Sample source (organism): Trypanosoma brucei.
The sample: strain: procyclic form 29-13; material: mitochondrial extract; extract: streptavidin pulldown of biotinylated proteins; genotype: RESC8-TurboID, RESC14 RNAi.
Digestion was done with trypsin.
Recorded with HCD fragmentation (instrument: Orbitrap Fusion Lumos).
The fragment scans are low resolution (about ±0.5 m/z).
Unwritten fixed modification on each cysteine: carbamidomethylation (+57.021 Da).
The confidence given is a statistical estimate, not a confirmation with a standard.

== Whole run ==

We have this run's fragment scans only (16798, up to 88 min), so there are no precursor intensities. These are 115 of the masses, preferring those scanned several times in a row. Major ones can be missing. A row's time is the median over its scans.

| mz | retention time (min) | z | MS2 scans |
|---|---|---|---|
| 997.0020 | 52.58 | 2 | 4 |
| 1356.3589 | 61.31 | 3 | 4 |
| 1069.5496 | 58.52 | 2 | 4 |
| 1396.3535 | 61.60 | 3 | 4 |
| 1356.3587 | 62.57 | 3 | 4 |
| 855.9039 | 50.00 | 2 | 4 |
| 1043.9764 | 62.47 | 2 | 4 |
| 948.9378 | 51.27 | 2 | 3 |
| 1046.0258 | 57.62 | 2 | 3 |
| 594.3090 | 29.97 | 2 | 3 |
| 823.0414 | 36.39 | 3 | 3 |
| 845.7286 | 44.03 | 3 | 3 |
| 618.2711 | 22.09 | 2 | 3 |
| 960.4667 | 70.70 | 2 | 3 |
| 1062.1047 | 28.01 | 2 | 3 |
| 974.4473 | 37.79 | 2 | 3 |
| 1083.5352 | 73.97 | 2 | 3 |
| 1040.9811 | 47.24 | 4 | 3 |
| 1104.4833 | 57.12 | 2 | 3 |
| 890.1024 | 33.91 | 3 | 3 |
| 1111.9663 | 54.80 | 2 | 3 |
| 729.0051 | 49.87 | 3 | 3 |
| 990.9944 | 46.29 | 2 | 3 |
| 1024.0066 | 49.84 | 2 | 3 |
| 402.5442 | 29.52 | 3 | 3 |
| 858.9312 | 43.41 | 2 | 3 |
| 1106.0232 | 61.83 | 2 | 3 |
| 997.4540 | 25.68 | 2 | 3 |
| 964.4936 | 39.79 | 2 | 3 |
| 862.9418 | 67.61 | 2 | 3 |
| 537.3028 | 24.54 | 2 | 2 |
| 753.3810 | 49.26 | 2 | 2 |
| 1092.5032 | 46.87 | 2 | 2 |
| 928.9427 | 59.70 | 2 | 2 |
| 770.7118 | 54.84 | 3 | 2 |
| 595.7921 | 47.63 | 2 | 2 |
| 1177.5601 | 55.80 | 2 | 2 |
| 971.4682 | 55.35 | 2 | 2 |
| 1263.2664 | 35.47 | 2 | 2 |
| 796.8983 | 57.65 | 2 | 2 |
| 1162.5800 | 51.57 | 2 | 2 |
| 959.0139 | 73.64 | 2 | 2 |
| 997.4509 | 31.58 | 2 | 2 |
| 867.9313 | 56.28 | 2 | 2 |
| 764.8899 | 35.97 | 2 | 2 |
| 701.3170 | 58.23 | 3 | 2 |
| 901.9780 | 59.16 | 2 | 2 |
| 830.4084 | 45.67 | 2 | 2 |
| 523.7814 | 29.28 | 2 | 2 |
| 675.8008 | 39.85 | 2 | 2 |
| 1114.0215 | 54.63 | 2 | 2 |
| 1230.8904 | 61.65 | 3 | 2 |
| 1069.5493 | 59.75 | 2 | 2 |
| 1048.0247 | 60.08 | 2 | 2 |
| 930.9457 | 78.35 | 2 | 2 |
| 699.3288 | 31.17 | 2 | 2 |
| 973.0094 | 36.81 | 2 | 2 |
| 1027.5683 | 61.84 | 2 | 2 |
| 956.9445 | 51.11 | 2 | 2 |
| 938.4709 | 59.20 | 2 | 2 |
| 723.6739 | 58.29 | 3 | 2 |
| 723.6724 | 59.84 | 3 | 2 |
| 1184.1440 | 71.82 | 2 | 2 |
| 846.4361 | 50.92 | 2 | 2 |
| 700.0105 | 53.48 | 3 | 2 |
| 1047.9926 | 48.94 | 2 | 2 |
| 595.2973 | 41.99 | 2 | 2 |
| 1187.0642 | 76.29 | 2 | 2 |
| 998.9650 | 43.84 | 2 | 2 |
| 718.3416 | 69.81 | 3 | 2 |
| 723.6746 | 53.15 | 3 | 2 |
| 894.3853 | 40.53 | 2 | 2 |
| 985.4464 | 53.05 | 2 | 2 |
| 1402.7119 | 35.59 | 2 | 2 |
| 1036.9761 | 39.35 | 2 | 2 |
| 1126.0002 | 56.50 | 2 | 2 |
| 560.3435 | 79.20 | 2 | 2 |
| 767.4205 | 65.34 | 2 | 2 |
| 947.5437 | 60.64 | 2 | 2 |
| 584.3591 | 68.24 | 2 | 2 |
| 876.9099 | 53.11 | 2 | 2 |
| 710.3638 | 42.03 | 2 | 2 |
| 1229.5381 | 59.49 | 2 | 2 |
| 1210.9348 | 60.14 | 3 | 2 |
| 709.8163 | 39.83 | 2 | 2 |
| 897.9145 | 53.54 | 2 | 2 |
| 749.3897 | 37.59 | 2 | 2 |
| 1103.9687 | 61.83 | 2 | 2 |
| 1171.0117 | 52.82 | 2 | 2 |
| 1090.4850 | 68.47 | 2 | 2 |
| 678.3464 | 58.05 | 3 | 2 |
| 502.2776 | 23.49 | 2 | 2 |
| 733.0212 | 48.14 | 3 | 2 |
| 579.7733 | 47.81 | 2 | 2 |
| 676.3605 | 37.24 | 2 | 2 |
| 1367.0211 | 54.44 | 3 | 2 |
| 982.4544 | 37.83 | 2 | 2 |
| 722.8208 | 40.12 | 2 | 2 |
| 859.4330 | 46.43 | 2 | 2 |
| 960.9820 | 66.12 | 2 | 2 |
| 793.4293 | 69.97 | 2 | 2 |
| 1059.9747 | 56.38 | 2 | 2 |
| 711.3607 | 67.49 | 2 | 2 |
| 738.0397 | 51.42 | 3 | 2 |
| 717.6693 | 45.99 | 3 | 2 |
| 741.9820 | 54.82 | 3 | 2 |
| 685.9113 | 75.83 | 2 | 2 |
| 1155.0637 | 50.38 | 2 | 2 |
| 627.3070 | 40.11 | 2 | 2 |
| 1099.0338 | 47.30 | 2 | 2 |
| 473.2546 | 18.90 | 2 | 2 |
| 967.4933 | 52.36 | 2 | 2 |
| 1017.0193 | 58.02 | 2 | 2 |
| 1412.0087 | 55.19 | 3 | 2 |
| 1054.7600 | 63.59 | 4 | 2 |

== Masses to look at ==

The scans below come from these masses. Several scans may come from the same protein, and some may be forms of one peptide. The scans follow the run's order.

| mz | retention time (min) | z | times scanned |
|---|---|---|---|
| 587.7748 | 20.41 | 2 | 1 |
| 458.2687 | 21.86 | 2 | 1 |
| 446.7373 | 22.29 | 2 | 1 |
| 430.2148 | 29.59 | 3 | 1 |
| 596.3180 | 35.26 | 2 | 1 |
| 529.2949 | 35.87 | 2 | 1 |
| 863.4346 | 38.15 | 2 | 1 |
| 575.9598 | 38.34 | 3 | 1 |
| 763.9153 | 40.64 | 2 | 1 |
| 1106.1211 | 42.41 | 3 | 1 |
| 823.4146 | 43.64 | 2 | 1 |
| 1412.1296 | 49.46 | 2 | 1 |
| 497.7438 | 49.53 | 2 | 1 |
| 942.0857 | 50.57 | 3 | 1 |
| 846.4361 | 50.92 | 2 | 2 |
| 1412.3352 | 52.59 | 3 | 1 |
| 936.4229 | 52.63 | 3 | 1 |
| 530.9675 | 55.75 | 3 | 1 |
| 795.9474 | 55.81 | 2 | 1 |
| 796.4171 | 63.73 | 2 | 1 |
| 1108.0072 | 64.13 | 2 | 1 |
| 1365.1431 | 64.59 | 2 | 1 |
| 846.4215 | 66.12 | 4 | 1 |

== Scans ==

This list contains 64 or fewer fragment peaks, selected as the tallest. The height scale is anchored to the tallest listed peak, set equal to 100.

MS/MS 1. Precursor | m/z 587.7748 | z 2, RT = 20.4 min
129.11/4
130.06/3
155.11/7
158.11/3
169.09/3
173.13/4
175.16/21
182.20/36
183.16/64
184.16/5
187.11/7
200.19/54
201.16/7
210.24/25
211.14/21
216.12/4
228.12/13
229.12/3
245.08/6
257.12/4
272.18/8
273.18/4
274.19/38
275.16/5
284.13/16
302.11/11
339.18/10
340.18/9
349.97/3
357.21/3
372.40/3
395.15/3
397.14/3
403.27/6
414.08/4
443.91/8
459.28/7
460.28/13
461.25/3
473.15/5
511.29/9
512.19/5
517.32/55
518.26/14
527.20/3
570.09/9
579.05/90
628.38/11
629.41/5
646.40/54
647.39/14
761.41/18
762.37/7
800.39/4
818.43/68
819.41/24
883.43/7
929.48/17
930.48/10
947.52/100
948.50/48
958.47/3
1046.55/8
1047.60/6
Peak assignments: y1-NH3 = 158.11 | y1 = 175.16 | a2 = 200.19 | b2-H2O = 210.24 | b2 = 228.12 | y2-NH3 = 257.12 | y2 = 274.19 | b3-H2O = 339.18 | b3 = 357.21 | b4-NH3 = 397.14 | y3 = 403.27 | y4 = 460.28 | y4 M+1 = 461.25 | b5-H2O = 511.29 | y5 = 517.32 | y5 M+1 = 518.26 | p-H2O++ = 579.05 | y6-H2O = 628.38 | y6 = 646.40 | y6 M+1 = 647.39 | y7 = 761.41 | y7 M+1 = 762.37 | y8-H2O = 800.39 | y8 = 818.43 | y8 M+1 = 819.41 | b9-H2O = 883.43 | y9-H2O = 929.48 | y9-H2O M+1 = 930.48 | y9 = 947.52 | y9 M+1 = 948.50 | y10 = 1046.55 | y10 M+1 = 1047.60
Assignment: QVEGDEGGEVR
Posterior probability: 0.99

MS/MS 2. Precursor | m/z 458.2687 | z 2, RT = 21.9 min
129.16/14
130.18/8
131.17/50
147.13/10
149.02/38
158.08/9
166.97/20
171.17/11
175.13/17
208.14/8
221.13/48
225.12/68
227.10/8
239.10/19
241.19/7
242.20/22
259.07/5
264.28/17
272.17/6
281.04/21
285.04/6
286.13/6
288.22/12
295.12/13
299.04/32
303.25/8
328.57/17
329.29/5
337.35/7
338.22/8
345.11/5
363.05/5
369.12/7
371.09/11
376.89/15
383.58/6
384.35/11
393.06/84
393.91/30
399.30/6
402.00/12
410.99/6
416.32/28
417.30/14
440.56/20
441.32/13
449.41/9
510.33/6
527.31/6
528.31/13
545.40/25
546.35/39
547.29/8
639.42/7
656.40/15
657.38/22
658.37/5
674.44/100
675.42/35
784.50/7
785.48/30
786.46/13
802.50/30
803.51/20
Peak assignments: y1-H2O = 129.16 | y1 = 147.13 | b2-NH3 = 225.12 | b2 = 242.20 | y2 = 303.25 | b3 = 371.09 | y3-NH3 = 399.30 | y6++ = 402.00 | y3 = 416.32 | p-H2O++ = 449.41 | y4-H2O = 527.31 | y4-NH3 = 528.31 | y4 = 545.40 | y5-H2O = 656.40 | y5-NH3 = 657.38 | y5-NH3 M+1 = 658.37 | y5 = 674.44 | y5 M+1 = 675.42 | y6-H2O = 784.50 | y6-NH3 = 785.48 | y6-NH3 M+1 = 786.46 | y6 = 802.50
Assignment: LQEELRK
Posterior probability: 0.90

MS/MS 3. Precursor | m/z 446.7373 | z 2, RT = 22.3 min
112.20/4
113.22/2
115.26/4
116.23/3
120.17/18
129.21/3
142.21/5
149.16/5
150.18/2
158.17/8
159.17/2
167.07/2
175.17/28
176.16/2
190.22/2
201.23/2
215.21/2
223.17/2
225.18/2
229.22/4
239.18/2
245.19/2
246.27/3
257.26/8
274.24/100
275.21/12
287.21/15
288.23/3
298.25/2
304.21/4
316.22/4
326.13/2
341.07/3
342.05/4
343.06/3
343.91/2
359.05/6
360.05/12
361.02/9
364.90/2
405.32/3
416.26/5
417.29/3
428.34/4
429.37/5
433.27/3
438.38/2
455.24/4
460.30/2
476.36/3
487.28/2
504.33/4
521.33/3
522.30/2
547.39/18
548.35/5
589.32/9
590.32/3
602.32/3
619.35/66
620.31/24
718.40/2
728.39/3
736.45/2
Peak assignments: y1-NH3 = 158.17 | y1 = 175.17 | y2-NH3 = 257.26 | y2 = 274.24 | b2-NH3 = 287.21 | b2 = 304.21 | b6++ = 360.05 | a3 = 405.32 | b3-NH3 = 416.26 | b3 = 433.27 | y4 = 460.30 | b4 = 504.33 | y5 = 589.32 | y5 M+1 = 590.32 | b5-NH3 = 602.32 | b5 = 619.35 | b5 M+1 = 620.31 | b6 = 718.40 | y6-NH3 = 728.39
Assignment: FREADVR
Posterior probability: 0.98

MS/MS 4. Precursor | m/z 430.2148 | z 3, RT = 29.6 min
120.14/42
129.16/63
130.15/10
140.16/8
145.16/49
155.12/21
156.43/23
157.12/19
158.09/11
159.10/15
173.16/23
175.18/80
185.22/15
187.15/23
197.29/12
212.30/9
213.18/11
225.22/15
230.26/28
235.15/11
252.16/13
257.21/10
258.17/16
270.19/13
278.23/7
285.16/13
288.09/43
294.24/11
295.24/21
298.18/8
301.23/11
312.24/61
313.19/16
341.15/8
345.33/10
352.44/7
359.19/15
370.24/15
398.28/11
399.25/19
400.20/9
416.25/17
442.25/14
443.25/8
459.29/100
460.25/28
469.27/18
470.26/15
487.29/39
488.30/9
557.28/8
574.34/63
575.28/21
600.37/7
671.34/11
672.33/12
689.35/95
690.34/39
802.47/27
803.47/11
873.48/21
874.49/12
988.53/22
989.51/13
Peak assignments: immonium F = 120.14 | y1 = 175.18 | b2-NH3 = 213.18 | b2 or y3++ = 230.26 | b5-H2O++ = 235.15 | y2-H2O = 294.24 | y2-NH3 = 295.24 | b3 = 301.23 | y2 = 312.24 | y5++ = 345.33 | b4-H2O = 398.28 | b4-NH3 = 399.25 | b4 = 416.25 | y3-NH3 = 442.25 | y3 = 459.29 | y3 M+1 = 460.25 | b5-H2O = 469.27 | b5 = 487.29 | b5 M+1 = 488.30 | y4-NH3 = 557.28 | y4 = 574.34 | y4 M+1 = 575.28 | b6 = 600.37 | y5-NH3 = 672.33 | y5 = 689.35 | y5 M+1 = 690.34 | y6 = 802.47 | y6 M+1 = 803.47 | y7 = 873.48 | y7 M+1 = 874.49 | y8 = 988.53 | y8 M+1 = 989.51
Assignment: KTADALDDFHR
Posterior probability: 0.99

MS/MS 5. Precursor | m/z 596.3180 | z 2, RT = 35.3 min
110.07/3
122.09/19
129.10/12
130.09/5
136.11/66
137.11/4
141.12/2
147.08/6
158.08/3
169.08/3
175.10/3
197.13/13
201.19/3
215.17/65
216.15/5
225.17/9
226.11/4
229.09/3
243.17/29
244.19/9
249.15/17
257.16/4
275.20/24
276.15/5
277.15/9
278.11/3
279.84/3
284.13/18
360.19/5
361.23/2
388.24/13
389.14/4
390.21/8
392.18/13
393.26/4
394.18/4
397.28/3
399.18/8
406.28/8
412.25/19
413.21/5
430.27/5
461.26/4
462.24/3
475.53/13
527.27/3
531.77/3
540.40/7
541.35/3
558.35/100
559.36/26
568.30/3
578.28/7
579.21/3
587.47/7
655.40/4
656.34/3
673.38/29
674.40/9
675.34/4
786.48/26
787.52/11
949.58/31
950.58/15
Peak assignments: y1-H2O = 129.10 | immonium Y = 136.11 | y1 = 147.08 | a2 = 215.17 | b2-H2O = 225.17 | b2 = 243.17 | y2-H2O = 257.16 | y2 = 275.20 | y5++ = 279.84 | b3-H2O = 388.24 | b3-H2O M+1 = 389.14 | y3 = 390.21 | b3 = 406.28 | y4 = 461.26 | y8++ = 475.53 | y5-H2O = 540.40 | y5 = 558.35 | y5 M+1 = 559.36 | p-H2O++ = 587.47 | y6-H2O = 655.40 | y6 = 673.38 | y6 M+1 = 674.40 | y7 = 786.48 | y7 M+1 = 787.52 | y8 = 949.58 | y8 M+1 = 950.58
Assignment: ELYLDPADKK
Posterior probability: 0.99

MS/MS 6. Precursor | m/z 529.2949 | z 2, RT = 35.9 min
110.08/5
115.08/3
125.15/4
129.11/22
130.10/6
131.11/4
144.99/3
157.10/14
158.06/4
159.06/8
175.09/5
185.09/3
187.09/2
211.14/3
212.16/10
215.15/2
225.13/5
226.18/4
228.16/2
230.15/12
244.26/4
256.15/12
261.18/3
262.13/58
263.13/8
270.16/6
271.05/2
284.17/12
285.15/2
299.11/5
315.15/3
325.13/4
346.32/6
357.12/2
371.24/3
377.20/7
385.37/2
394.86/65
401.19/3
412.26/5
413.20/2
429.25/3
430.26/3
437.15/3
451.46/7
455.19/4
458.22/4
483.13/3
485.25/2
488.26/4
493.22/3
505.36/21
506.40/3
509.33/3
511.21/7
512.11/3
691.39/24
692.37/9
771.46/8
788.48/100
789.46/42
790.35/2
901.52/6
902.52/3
Peak assignments: a2 = 129.11 | b2 = 157.10 | immonium W = 159.06 | y1 = 175.09 | y2 = 262.13 | b3 = 270.16 | y3 = 377.20 | y6++ = 394.86 | y4-NH3 = 488.26 | y4 = 505.36 | y4 M+1 = 506.40 | y5 = 691.39 | y5 M+1 = 692.37 | y6-NH3 = 771.46 | y6 = 788.48 | y6 M+1 = 789.46 | y7 = 901.52 | y7 M+1 = 902.52
Assignment: GVIPWKDSR
Posterior probability: 0.99

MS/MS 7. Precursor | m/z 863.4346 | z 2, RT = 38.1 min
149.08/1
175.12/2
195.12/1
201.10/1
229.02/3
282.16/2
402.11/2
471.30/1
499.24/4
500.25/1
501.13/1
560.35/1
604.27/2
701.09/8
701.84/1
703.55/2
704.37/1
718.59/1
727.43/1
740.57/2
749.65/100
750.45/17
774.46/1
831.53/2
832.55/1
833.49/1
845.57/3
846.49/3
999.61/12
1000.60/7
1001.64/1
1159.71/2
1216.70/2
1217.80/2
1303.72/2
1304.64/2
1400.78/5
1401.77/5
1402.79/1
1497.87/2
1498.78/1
Peak assignments: b2 = 229.02 | y6 = 604.27 | y15++ = 701.09 | y7 = 703.55 | y7 M+1 = 704.37 | y16++ = 749.65 | y9 = 831.53 | y9 M+1 = 832.55 | y11 = 999.61 | y11 M+1 = 1000.60 | y13 = 1216.70 | y13 M+1 = 1217.80 | y15 = 1400.78
Assignment: VEPPSGCPAGAVGGTLTR
Posterior probability: 0.99

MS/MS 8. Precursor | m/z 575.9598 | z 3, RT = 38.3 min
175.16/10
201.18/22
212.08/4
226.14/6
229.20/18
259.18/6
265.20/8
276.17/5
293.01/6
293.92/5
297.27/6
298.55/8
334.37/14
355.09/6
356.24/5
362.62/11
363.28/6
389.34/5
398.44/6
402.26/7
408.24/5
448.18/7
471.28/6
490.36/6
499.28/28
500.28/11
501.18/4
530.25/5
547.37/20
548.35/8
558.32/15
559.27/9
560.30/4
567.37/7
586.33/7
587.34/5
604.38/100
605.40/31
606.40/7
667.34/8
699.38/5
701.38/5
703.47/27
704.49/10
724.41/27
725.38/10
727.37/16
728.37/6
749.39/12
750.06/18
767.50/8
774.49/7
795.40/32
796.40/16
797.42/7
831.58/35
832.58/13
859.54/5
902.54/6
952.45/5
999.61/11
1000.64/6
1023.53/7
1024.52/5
The same neutral mass as scan 7, in a different charge state and at about the same time. Shared peaks include that scan's b2, y6, y7, y9, y11 and y16++.
Peak assignments: y1 = 175.16 | a2 = 201.18 | b2 = 229.20 | y2-NH3 = 259.18 | y2 = 276.17 | y3 = 389.34 | y4 = 490.36 | y5 = 547.37 | y5 M+1 = 548.35 | b6 = 567.37 | y6 = 604.38 | y6 M+1 = 605.40 | a7 = 699.38 | y7 = 703.47 | y7 M+1 = 704.49 | b7 = 727.37 | b7 M+1 = 728.37 | y16++ = 749.39 | y8 = 774.49 | y9 = 831.58 | y9 M+1 = 832.58 | y10 = 902.54 | b10 = 952.45 | y11 = 999.61 | y11 M+1 = 1000.64 | b11 = 1023.53 | b11 M+1 = 1024.52
Assignment: VEPPSGCPAGAVGGTLTR
Posterior probability: 0.99

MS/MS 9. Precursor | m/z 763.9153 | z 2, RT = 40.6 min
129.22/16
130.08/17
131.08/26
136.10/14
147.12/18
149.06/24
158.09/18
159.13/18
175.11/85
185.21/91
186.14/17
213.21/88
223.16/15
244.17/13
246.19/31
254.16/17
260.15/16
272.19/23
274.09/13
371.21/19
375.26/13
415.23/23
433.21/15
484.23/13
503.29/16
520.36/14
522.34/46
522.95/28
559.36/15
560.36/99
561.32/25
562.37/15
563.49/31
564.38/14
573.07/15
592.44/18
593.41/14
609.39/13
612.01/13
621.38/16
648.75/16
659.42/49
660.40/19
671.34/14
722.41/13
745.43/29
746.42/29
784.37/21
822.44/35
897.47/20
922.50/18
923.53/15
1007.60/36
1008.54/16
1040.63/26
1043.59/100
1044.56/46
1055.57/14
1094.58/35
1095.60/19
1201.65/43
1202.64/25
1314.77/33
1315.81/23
Peak assignments: y1-H2O = 129.22 | immonium Y = 136.10 | y1 = 147.12 | a2 = 185.21 | b2 = 213.21 | y2 = 260.15 | b5 = 484.23 | y8++ = 522.34 | y4 = 560.36 | y4 M+1 = 561.32 | b6-H2O = 563.49 | b6-H2O M+1 = 564.38 | y9++ = 573.07 | y8 = 1043.59 | y8 M+1 = 1044.56 | y10 = 1201.65 | y10 M+1 = 1202.64 | y11 = 1314.77 | y11 M+1 = 1315.81
Assignment: LVLGTPEEQHYIK
Posterior probability: 0.99

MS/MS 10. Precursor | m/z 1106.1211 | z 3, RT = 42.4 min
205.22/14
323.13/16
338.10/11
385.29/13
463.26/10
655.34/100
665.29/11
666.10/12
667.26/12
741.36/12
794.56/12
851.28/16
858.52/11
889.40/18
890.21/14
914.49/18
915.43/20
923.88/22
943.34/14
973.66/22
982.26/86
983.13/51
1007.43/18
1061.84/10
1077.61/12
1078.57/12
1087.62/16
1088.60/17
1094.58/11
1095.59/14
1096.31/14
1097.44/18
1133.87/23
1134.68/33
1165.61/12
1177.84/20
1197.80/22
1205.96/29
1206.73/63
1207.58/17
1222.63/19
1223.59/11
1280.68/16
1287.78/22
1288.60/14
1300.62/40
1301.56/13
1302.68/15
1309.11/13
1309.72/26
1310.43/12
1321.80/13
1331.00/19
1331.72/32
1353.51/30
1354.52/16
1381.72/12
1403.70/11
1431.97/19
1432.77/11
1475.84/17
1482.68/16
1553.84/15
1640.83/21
Peak assignments: no ion series assigned
Assignment: unassigned

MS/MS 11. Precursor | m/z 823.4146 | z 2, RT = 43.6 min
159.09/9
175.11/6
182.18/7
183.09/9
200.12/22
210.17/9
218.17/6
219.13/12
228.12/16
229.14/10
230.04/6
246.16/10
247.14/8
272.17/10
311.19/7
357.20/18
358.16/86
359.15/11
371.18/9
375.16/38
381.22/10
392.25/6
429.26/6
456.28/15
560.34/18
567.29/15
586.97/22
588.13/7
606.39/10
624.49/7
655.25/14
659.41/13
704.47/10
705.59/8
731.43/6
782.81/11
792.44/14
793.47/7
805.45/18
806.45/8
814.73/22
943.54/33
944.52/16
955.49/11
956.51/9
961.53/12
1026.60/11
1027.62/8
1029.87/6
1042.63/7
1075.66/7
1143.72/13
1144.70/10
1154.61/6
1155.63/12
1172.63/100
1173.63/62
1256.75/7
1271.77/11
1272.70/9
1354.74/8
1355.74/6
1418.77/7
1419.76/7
Peak assignments: immonium W = 159.09 | a2 or y2-H2O = 200.12 | b2-H2O = 210.17 | y2 = 218.17 | b2 = 228.12 | b3-H2O = 357.20 | b3-NH3 = 358.16 | b3-NH3 M+1 = 359.15 | b3 = 375.16 | y3 = 381.22 | b4-H2O = 456.28 | y4 = 567.29 | y10++ = 586.97 | y5 = 704.47 | y6 = 805.45 | y6 M+1 = 806.45 | p-H2O++ = 814.73 | y8-H2O = 943.54 | y8 = 961.53 | y9 = 1075.66 | y10-H2O = 1154.61 | y10-NH3 = 1155.63 | y10 = 1172.63 | y10 M+1 = 1173.63 | y11 = 1271.77 | y11 M+1 = 1272.70 | y12 = 1418.77 | y12 M+1 = 1419.76
Assignment: QVM[+15.9949]VPNGVTHWYAK
Posterior probability: 0.99

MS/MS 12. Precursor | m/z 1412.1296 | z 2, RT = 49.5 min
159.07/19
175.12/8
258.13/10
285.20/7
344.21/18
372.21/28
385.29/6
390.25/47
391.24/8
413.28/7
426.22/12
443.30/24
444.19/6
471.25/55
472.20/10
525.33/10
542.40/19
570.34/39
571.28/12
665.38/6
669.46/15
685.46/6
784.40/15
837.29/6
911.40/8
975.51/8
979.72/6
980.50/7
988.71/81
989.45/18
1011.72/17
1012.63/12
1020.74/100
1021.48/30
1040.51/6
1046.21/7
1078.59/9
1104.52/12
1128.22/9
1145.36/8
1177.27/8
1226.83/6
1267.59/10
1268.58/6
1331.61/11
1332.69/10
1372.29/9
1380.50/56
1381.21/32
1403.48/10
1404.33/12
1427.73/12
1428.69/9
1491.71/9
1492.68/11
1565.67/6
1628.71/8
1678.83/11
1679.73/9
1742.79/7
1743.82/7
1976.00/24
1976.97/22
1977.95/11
Peak assignments: immonium W = 159.07 | y1 = 175.12 | a4 = 344.21 | b4 = 372.21 | y4 = 390.25 | y4 M+1 = 391.24 | a5 = 443.30 | b5 = 471.25 | b5 M+1 = 472.20 | a6 = 542.40 | b6 = 570.34 | b6 M+1 = 571.28 | y6 = 665.38 | b7 = 669.46 | b8 = 784.40 | y8 = 975.51 | y18++ = 1020.74 | y9 = 1104.52 | y21++ = 1177.27 | y22++ = 1226.83 | y12 = 1331.61 | p-H2O++ = 1403.48 | y13 = 1491.71 | b14 = 1492.68 | y14 = 1628.71 | y15 = 1742.79 | y15 M+1 = 1743.82
Assignment: GGAWVVVDPSINHCGAVEM[+15.9949]YCDGSAR
Posterior probability: 0.99

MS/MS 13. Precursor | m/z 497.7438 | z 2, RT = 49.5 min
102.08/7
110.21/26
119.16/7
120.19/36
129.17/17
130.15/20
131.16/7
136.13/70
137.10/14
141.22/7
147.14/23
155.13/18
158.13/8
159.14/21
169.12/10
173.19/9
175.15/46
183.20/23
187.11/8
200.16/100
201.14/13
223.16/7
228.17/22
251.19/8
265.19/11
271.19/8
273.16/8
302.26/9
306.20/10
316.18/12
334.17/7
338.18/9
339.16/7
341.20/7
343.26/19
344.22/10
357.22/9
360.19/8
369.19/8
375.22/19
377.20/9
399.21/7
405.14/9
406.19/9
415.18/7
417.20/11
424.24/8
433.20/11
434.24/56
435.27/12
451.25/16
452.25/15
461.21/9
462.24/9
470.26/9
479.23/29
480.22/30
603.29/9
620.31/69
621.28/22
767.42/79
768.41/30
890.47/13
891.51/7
Peak assignments: immonium F = 120.19 | y1-NH3 = 158.13 | immonium W = 159.14 | y1 = 175.15 | a2 = 200.16 | b2 = 228.17 | y2-NH3 = 273.16 | b3-H2O = 357.22 | y3-NH3 = 360.19 | b3 = 375.22 | y3 = 377.20 | y4-NH3 = 417.20 | y4 = 434.24 | y4 M+1 = 435.27 | y5-NH3 = 603.29 | y5 = 620.31 | y5 M+1 = 621.28 | y6 = 767.42 | y6 M+1 = 768.41
Assignment: NLFWGSDR
Posterior probability: 0.99

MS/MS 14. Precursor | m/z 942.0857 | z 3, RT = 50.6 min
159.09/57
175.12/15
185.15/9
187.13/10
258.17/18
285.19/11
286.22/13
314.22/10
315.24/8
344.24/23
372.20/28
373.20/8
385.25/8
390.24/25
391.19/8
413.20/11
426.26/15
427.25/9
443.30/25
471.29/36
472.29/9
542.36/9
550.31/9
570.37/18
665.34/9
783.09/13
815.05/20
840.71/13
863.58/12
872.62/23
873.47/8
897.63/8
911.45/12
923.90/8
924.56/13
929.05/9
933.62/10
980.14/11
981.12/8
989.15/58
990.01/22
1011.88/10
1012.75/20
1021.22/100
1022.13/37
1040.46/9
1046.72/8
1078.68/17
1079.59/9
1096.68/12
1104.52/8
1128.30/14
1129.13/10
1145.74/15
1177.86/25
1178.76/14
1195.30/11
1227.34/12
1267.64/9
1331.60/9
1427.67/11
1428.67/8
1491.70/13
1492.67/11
Relative to scan 12, this peptide measures about 0.99 Da heavier. Recurring here: scan 12's b6, y1, y4, y6, y9, y12, y13 and y18++.
Peak assignments: immonium W = 159.09 | y1 = 175.12 | a4 = 344.24 | b4 = 372.20 | y4 = 390.24 | y4 M+1 = 391.19 | a5 = 443.30 | b5 = 471.29 | b5 M+1 = 472.29 | a6 = 542.36 | b6 = 570.37 | y6 = 665.34 | y14++ = 815.05 | y15++ = 872.62 | y16++ = 929.05 | y18++ = 1021.22 | y19++ = 1078.68 | y9 = 1104.52 | y20++ = 1128.30 | y21++ = 1177.86 | y22++ = 1227.34 | y12 = 1331.60 | y13 = 1491.70 | y13 M+1 = 1492.67
Assignment: GGAWVVVDPSIN[+0.9840]HCGAVEM[+15.9949]YCDGSAR
Posterior probability: 0.80
Other possibilities: GGAWVVVDPSINHCGAVEM[+15.9949]YCDGSAR as its M+1 isotope, probability 0.05
A deamidated peptide is hard to tell from a heavier isotope of the unmodified one.

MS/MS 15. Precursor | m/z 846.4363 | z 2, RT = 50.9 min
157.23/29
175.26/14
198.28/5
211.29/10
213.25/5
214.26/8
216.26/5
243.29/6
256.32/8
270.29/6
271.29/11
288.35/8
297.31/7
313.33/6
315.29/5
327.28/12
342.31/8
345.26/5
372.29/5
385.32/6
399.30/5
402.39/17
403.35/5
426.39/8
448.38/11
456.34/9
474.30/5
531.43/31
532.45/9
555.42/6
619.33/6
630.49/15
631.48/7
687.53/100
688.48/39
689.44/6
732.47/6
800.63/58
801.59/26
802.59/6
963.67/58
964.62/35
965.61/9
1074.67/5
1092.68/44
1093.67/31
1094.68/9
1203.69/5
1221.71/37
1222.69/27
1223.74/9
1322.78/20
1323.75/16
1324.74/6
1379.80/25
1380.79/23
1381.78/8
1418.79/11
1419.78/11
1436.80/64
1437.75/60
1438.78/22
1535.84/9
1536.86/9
Peak assignments: b2 = 157.23 | y1 = 175.26 | b3 = 256.32 | y2-H2O = 270.29 | y2-NH3 = 271.29 | y2 = 288.35 | b4 = 313.33 | a5 = 342.31 | y3-NH3 = 385.32 | y3 = 402.39 | y3 M+1 = 403.35 | y4 = 531.43 | y4 M+1 = 532.45 | y5 = 630.49 | y5 M+1 = 631.48 | y6 = 687.53 | y6 M+1 = 688.48 | y7 = 800.63 | y7 M+1 = 801.59 | y8 = 963.67 | y8 M+1 = 964.62 | y9-H2O = 1074.67 | y9 = 1092.68 | y9 M+1 = 1093.67 | y10-H2O = 1203.69 | y10 = 1221.71 | y10 M+1 = 1222.69 | y11 = 1322.78 | y11 M+1 = 1323.75 | y12 = 1379.80 | y12 M+1 = 1380.79 | y13-H2O = 1418.79 | y13-NH3 = 1419.78 | y13 = 1436.80 | y13 M+1 = 1437.75 | y14 = 1535.84 | y14 M+1 = 1536.86
Assignment: GVVGGTEEYLGVENLR
Posterior probability: 0.99

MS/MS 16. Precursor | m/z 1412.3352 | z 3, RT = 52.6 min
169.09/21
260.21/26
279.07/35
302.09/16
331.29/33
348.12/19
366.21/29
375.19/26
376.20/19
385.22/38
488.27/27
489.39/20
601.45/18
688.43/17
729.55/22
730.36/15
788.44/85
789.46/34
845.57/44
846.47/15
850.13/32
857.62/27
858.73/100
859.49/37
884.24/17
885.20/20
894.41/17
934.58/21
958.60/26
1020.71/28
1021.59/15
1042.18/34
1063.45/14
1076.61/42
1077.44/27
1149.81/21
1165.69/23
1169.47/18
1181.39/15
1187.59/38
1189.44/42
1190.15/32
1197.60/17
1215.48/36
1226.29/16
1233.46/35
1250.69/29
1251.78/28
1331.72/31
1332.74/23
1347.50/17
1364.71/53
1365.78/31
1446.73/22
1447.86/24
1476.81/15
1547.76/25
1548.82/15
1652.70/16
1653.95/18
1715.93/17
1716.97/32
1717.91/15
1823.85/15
Peak assignments: no ion series assigned
Assignment: no confident match

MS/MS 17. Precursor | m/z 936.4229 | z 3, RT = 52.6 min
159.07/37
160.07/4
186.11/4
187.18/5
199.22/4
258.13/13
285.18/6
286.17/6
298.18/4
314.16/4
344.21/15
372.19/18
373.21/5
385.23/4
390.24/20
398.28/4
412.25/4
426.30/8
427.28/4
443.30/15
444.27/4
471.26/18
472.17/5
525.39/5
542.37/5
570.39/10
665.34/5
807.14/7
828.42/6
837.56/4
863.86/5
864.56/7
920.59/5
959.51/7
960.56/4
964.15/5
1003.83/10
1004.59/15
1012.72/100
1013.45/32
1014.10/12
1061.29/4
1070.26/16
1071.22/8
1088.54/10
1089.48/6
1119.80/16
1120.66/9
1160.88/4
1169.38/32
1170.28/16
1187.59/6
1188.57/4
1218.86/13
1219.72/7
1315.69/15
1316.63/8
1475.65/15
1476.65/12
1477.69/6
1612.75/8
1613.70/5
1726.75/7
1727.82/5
Compared with scan 12, this peptide measures about 16.00 Da lighter. Shared peaks include that scan's b4, b5, b6, y4 and y6. Moved by the same mass: that scan's y8 to 959.51, y9 to 1088.54, y12 to 1315.69, y13 to 1475.65, y14 to 1612.75.
Peak assignments: immonium W = 159.07 | b3 = 186.11 | a4 = 344.21 | b4 = 372.19 | y4 = 390.24 | a5 = 443.30 | b5 = 471.26 | b5 M+1 = 472.17 | a6 = 542.37 | b6 = 570.39 | y6 = 665.34 | y7 = 828.42 | y15++ = 863.86 | y16++ = 920.59 | y8 = 959.51 | y8 M+1 = 960.56 | y17++ = 964.15 | y18-H2O++ or y18-NH3++ = 1003.83 | y18++ = 1012.72 | y19++ = 1070.26 | y9 = 1088.54 | y9 M+1 = 1089.48 | y20++ = 1119.80 | y21++ = 1169.38 | y10 = 1187.59 | y10 M+1 = 1188.57 | y22++ = 1218.86 | y12 = 1315.69 | y12 M+1 = 1316.63 | y13 = 1475.65 | y13 M+1 = 1476.65 | y14 = 1612.75 | y14 M+1 = 1613.70 | y15 = 1726.75 | y15 M+1 = 1727.82
Assignment: GGAWVVVDPSINHCGAVEMYCDGSAR
Posterior probability: 0.99

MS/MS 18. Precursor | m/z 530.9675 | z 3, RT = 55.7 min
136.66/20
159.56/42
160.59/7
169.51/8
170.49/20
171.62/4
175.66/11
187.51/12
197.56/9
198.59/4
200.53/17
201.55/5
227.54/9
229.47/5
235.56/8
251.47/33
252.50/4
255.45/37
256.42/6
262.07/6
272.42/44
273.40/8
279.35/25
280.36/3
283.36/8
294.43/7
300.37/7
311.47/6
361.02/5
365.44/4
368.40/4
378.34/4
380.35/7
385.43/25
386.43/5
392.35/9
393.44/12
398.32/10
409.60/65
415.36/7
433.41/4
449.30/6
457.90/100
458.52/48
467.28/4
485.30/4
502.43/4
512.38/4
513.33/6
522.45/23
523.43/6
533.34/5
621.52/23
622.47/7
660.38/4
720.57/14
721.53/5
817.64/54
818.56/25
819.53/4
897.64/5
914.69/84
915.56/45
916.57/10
Peak assignments: a2 = 272.42 | b2 = 300.37 | y6++ = 361.02 | y3 = 385.43 | y3 M+1 = 386.43 | b3-NH3 = 398.32 | y7++ = 409.60 | b3 = 415.36 | y8++ = 457.90 | y4 = 522.45 | y4 M+1 = 523.43 | y5 = 621.52 | y5 M+1 = 622.47 | y6 = 720.57 | y6 M+1 = 721.53 | y7 = 817.64 | y7 M+1 = 818.56 | y8-NH3 = 897.64 | y8 = 914.69 | y8 M+1 = 915.56
Assignment: WLDYVPPVVHPLR
Posterior probability: 0.99

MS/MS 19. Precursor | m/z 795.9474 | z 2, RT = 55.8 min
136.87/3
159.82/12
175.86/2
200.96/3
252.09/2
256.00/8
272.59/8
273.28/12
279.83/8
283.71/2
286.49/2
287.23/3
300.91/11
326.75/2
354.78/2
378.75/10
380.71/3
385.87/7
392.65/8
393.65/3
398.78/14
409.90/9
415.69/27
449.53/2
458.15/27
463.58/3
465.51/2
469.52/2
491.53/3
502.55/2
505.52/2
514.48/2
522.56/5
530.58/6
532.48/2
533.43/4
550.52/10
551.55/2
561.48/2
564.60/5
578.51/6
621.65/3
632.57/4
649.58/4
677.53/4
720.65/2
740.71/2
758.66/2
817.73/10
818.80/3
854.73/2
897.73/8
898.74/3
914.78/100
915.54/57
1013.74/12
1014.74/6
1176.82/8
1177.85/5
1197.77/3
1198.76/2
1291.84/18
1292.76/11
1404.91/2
Same neutral mass as scan 18, in a different charge state and at about the same time. Recurring here: that scan's y4, y5, y7, y8 and y8++.
Peak assignments: a2 = 272.59 | y8++ = 458.15 | y4 = 522.56 | a4 = 550.52 | b4 = 578.51 | y5 = 621.65 | a5 = 649.58 | b5 = 677.53 | y7 = 817.73 | y7 M+1 = 818.80 | y8-NH3 = 897.73 | y8-NH3 M+1 = 898.74 | y8 = 914.78 | y9 = 1013.74 | y9 M+1 = 1014.74 | y10 = 1176.82 | y10 M+1 = 1177.85 | y11 = 1291.84 | y11 M+1 = 1292.76 | y12 = 1404.91
Assignment: WLDYVPPVVHPLR
Posterior probability: 0.99

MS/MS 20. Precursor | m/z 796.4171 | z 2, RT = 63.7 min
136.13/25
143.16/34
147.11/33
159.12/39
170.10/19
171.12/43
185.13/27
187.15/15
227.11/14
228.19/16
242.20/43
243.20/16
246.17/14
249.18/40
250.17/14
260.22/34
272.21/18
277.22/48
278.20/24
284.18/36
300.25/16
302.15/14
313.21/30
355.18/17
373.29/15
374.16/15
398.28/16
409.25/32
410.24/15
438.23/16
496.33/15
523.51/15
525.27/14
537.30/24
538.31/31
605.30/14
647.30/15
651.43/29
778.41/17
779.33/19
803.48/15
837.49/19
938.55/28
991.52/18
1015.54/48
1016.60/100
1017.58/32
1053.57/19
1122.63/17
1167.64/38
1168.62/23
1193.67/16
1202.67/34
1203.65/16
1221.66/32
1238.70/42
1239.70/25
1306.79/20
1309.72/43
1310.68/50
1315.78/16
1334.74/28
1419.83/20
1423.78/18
Peak assignments: y1 = 147.11 | a2 = 159.12 | b2 = 187.15 | y2-H2O = 260.22 | y3-H2O = 373.29 | y4 = 538.31 | y7 = 837.49 | y8 = 938.55 | y9 = 1053.57
Assignment: GERVPDTLVSM[+15.9949]IMK
Posterior probability: 0.65
Other possibilities: YIIWPDVVEETAR as its M+1 isotope, probability 0.10
Another sequence also explains some of the peaks.

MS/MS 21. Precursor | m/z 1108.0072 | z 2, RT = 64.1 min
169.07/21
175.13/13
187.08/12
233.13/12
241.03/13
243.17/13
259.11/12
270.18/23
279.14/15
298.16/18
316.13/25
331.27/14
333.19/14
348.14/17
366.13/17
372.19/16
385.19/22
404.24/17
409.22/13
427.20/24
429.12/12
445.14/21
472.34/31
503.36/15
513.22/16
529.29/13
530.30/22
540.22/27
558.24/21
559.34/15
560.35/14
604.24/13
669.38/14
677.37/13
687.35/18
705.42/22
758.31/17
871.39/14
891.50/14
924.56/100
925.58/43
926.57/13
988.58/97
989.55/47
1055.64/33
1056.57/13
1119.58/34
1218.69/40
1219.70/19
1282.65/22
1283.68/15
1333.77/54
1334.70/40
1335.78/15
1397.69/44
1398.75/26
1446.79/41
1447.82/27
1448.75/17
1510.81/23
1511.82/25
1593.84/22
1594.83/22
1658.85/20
Peak assignments: b2-H2O = 169.07 | y1 = 175.13 | b2 = 187.08 | b3-H2O = 298.16 | b3 = 316.13 | b4-H2O = 427.20 | b4 = 445.14 | y4 = 472.34 | a5 = 530.30 | b5-H2O = 540.22 | b5 = 558.24 | a6 = 677.37 | b6-H2O = 687.35 | b6 = 705.42 | y8 = 891.50 | y9 = 988.58 | y9 M+1 = 989.55 | y10 = 1119.58 | y11 = 1282.65 | y11 M+1 = 1283.68 | y12 = 1397.69 | y12 M+1 = 1398.75 | y13 = 1510.81 | y13 M+1 = 1511.82
Assignment: EGEELFIDYMPGNTM[+15.9949]PLSR
Posterior probability: 0.99

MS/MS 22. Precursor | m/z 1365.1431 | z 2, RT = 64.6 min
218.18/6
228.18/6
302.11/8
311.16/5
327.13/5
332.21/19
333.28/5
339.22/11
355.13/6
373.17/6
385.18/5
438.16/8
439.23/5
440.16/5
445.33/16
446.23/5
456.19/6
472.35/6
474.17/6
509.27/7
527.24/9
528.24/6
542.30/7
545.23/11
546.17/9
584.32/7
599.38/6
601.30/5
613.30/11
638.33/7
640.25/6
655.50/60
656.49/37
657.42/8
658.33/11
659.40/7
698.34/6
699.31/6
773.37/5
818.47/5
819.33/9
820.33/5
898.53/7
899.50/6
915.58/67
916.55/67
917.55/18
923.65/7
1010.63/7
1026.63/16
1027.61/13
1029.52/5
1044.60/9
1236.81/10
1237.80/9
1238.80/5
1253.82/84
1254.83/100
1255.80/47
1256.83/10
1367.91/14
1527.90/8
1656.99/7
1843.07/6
Peak assignments: y2 = 218.18 | b3 = 302.11 | y3 = 332.21 | y4 = 445.33 | b5-H2O = 456.19 | b5 = 474.17 | b6-H2O = 527.24 | b6 = 545.23 | y6-NH3 = 638.33 | b7-H2O = 640.25 | y6 = 655.50 | b7 = 658.33 | b8 = 773.37 | y7 = 818.47 | y8-NH3 = 898.53 | y8 = 915.58 | y9-NH3 = 1026.63 | y9-NH3 M+1 = 1027.61 | y11-NH3 = 1236.81 | y11-NH3 M+1 = 1237.80 | y11 = 1253.82
Assignment: GDEGDAIDDGEECIPLQPYPLLNAK
Posterior probability: 0.99

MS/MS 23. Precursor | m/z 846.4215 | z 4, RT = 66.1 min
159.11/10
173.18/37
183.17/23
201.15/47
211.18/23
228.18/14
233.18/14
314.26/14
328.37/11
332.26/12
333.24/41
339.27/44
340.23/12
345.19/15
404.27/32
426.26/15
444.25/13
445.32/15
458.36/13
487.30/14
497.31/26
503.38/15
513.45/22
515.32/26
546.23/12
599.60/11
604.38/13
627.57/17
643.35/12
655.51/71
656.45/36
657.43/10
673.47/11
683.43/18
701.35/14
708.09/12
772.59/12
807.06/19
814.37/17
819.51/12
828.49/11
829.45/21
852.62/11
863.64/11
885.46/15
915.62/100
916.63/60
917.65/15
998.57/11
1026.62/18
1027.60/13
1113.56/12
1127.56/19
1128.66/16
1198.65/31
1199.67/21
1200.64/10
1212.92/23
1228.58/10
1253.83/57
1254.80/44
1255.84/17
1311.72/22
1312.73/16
Against scan 22, the neutral mass is about 653.39 Da heavier. Recurring here: that scan's y3, y4, y6, y8 and y11. Moved by the same mass: that scan's b5 to 1127.56 (b11 here), b6 to 1198.65 (b12 here), b7 to 1311.72 (b13 here).
Peak assignments: a2 = 173.18 | b2-H2O = 183.17 | b2 = 201.15 | b3 = 314.26 | y3 = 332.26 | y4 = 445.32 | y8++ = 458.36 | y11++ = 627.57 | y6 = 655.51 | y6 M+1 = 656.45 | y14++ = 828.49 | y8 = 915.62 | y8 M+1 = 916.63 | y9-NH3 = 1026.62 | y9-NH3 M+1 = 1027.60 | b11 = 1127.56 | b12 = 1198.65 | b12 M+1 = 1199.67 | y11 = 1253.83 | y11 M+1 = 1254.80 | b13 = 1311.72 | b13 M+1 = 1312.73
Assignment: SLLPSRGDEGDAIDDGEECIPLQPYPLLNAK
Posterior probability: 0.90

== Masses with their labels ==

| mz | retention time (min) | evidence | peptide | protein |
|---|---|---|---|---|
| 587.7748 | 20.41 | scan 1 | QVEGDEGGEVR | Tb08.10K10.720 |
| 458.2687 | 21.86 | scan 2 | LQEELRK | - |
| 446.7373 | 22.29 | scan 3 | FREADVR | Tb08.10K10.720 |
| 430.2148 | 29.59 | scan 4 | KTADALDDFHR | Tb08.10K10.720 |
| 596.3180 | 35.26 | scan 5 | ELYLDPADKK | Tb08.10K10.720 |
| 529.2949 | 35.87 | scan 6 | GVIPWKDSR | Tb08.10K10.720 |
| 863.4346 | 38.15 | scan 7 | VEPPSGCPAGAVGGTLTR | Tb08.10K10.720 |
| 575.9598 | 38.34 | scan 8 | VEPPSGCPAGAVGGTLTR | Tb08.10K10.720 |
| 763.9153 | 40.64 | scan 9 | LVLGTPEEQHYIK | Tb03.27F10.740 |
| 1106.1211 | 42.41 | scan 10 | unknown | - |
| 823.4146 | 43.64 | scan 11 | QVM[+15.9949]VPNGVTHWYAK | Tb08.10K10.720 |
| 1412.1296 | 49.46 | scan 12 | GGAWVVVDPSINHCGAVEM[+15.9949]YCDGSAR | Tb08.10K10.720 |
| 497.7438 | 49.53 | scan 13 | NLFWGSDR | Cytochrome c oxidase subunit 10, putative (Q382M2) |
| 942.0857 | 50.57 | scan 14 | GGAWVVVDPSIN[+0.9840]HCGAVEM[+15.9949]YCDGSAR (uncertain) | Tb08.10K10.720 |
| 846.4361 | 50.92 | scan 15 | GVVGGTEEYLGVENLR | Tb08.10K10.720 |
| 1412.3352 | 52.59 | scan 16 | unknown | - |
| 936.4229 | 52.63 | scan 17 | GGAWVVVDPSINHCGAVEMYCDGSAR | Tb08.10K10.720 |
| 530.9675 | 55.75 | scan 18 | WLDYVPPVVHPLR | Tb08.10K10.720 |
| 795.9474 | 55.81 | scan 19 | WLDYVPPVVHPLR | Tb08.10K10.720 |
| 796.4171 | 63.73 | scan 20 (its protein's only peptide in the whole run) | GERVPDTLVSM[+15.9949]IMK (uncertain) | 1F7.200, if the peptide is right (rests on one peptide) |
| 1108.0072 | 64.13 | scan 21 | EGEELFIDYMPGNTM[+15.9949]PLSR | Tb03.27F10.740 |
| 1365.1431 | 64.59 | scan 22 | GDEGDAIDDGEECIPLQPYPLLNAK | Tb08.10K10.720 |
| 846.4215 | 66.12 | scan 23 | SLLPSRGDEGDAIDDGEECIPLQPYPLLNAK | Tb08.10K10.720 |

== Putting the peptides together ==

- Scans 1, 3, 4, 5, 6, 7, 8, 11, 12, 14, 15, 17, 18, 19, 22 and 23: 12 peptides of Acetyl-CoA carboxylase, putative (Tb08.10K10.720, Q57YR7). These scans cover residues 1366-1383, 1393-1423, 1476-1485, 1621-1631, 1636-1651, 1726-1739, 1751-1763, 1877-1887, 1942-1967, 1981-1987 and 2041-2049 of its 2181 residues.
- Scans 9 and 21: 2 peptides of SET domain-containing protein (Tb03.27F10.740, Q57WV8). These scans cover residues 131-143 and 260-278 of its 334 residues.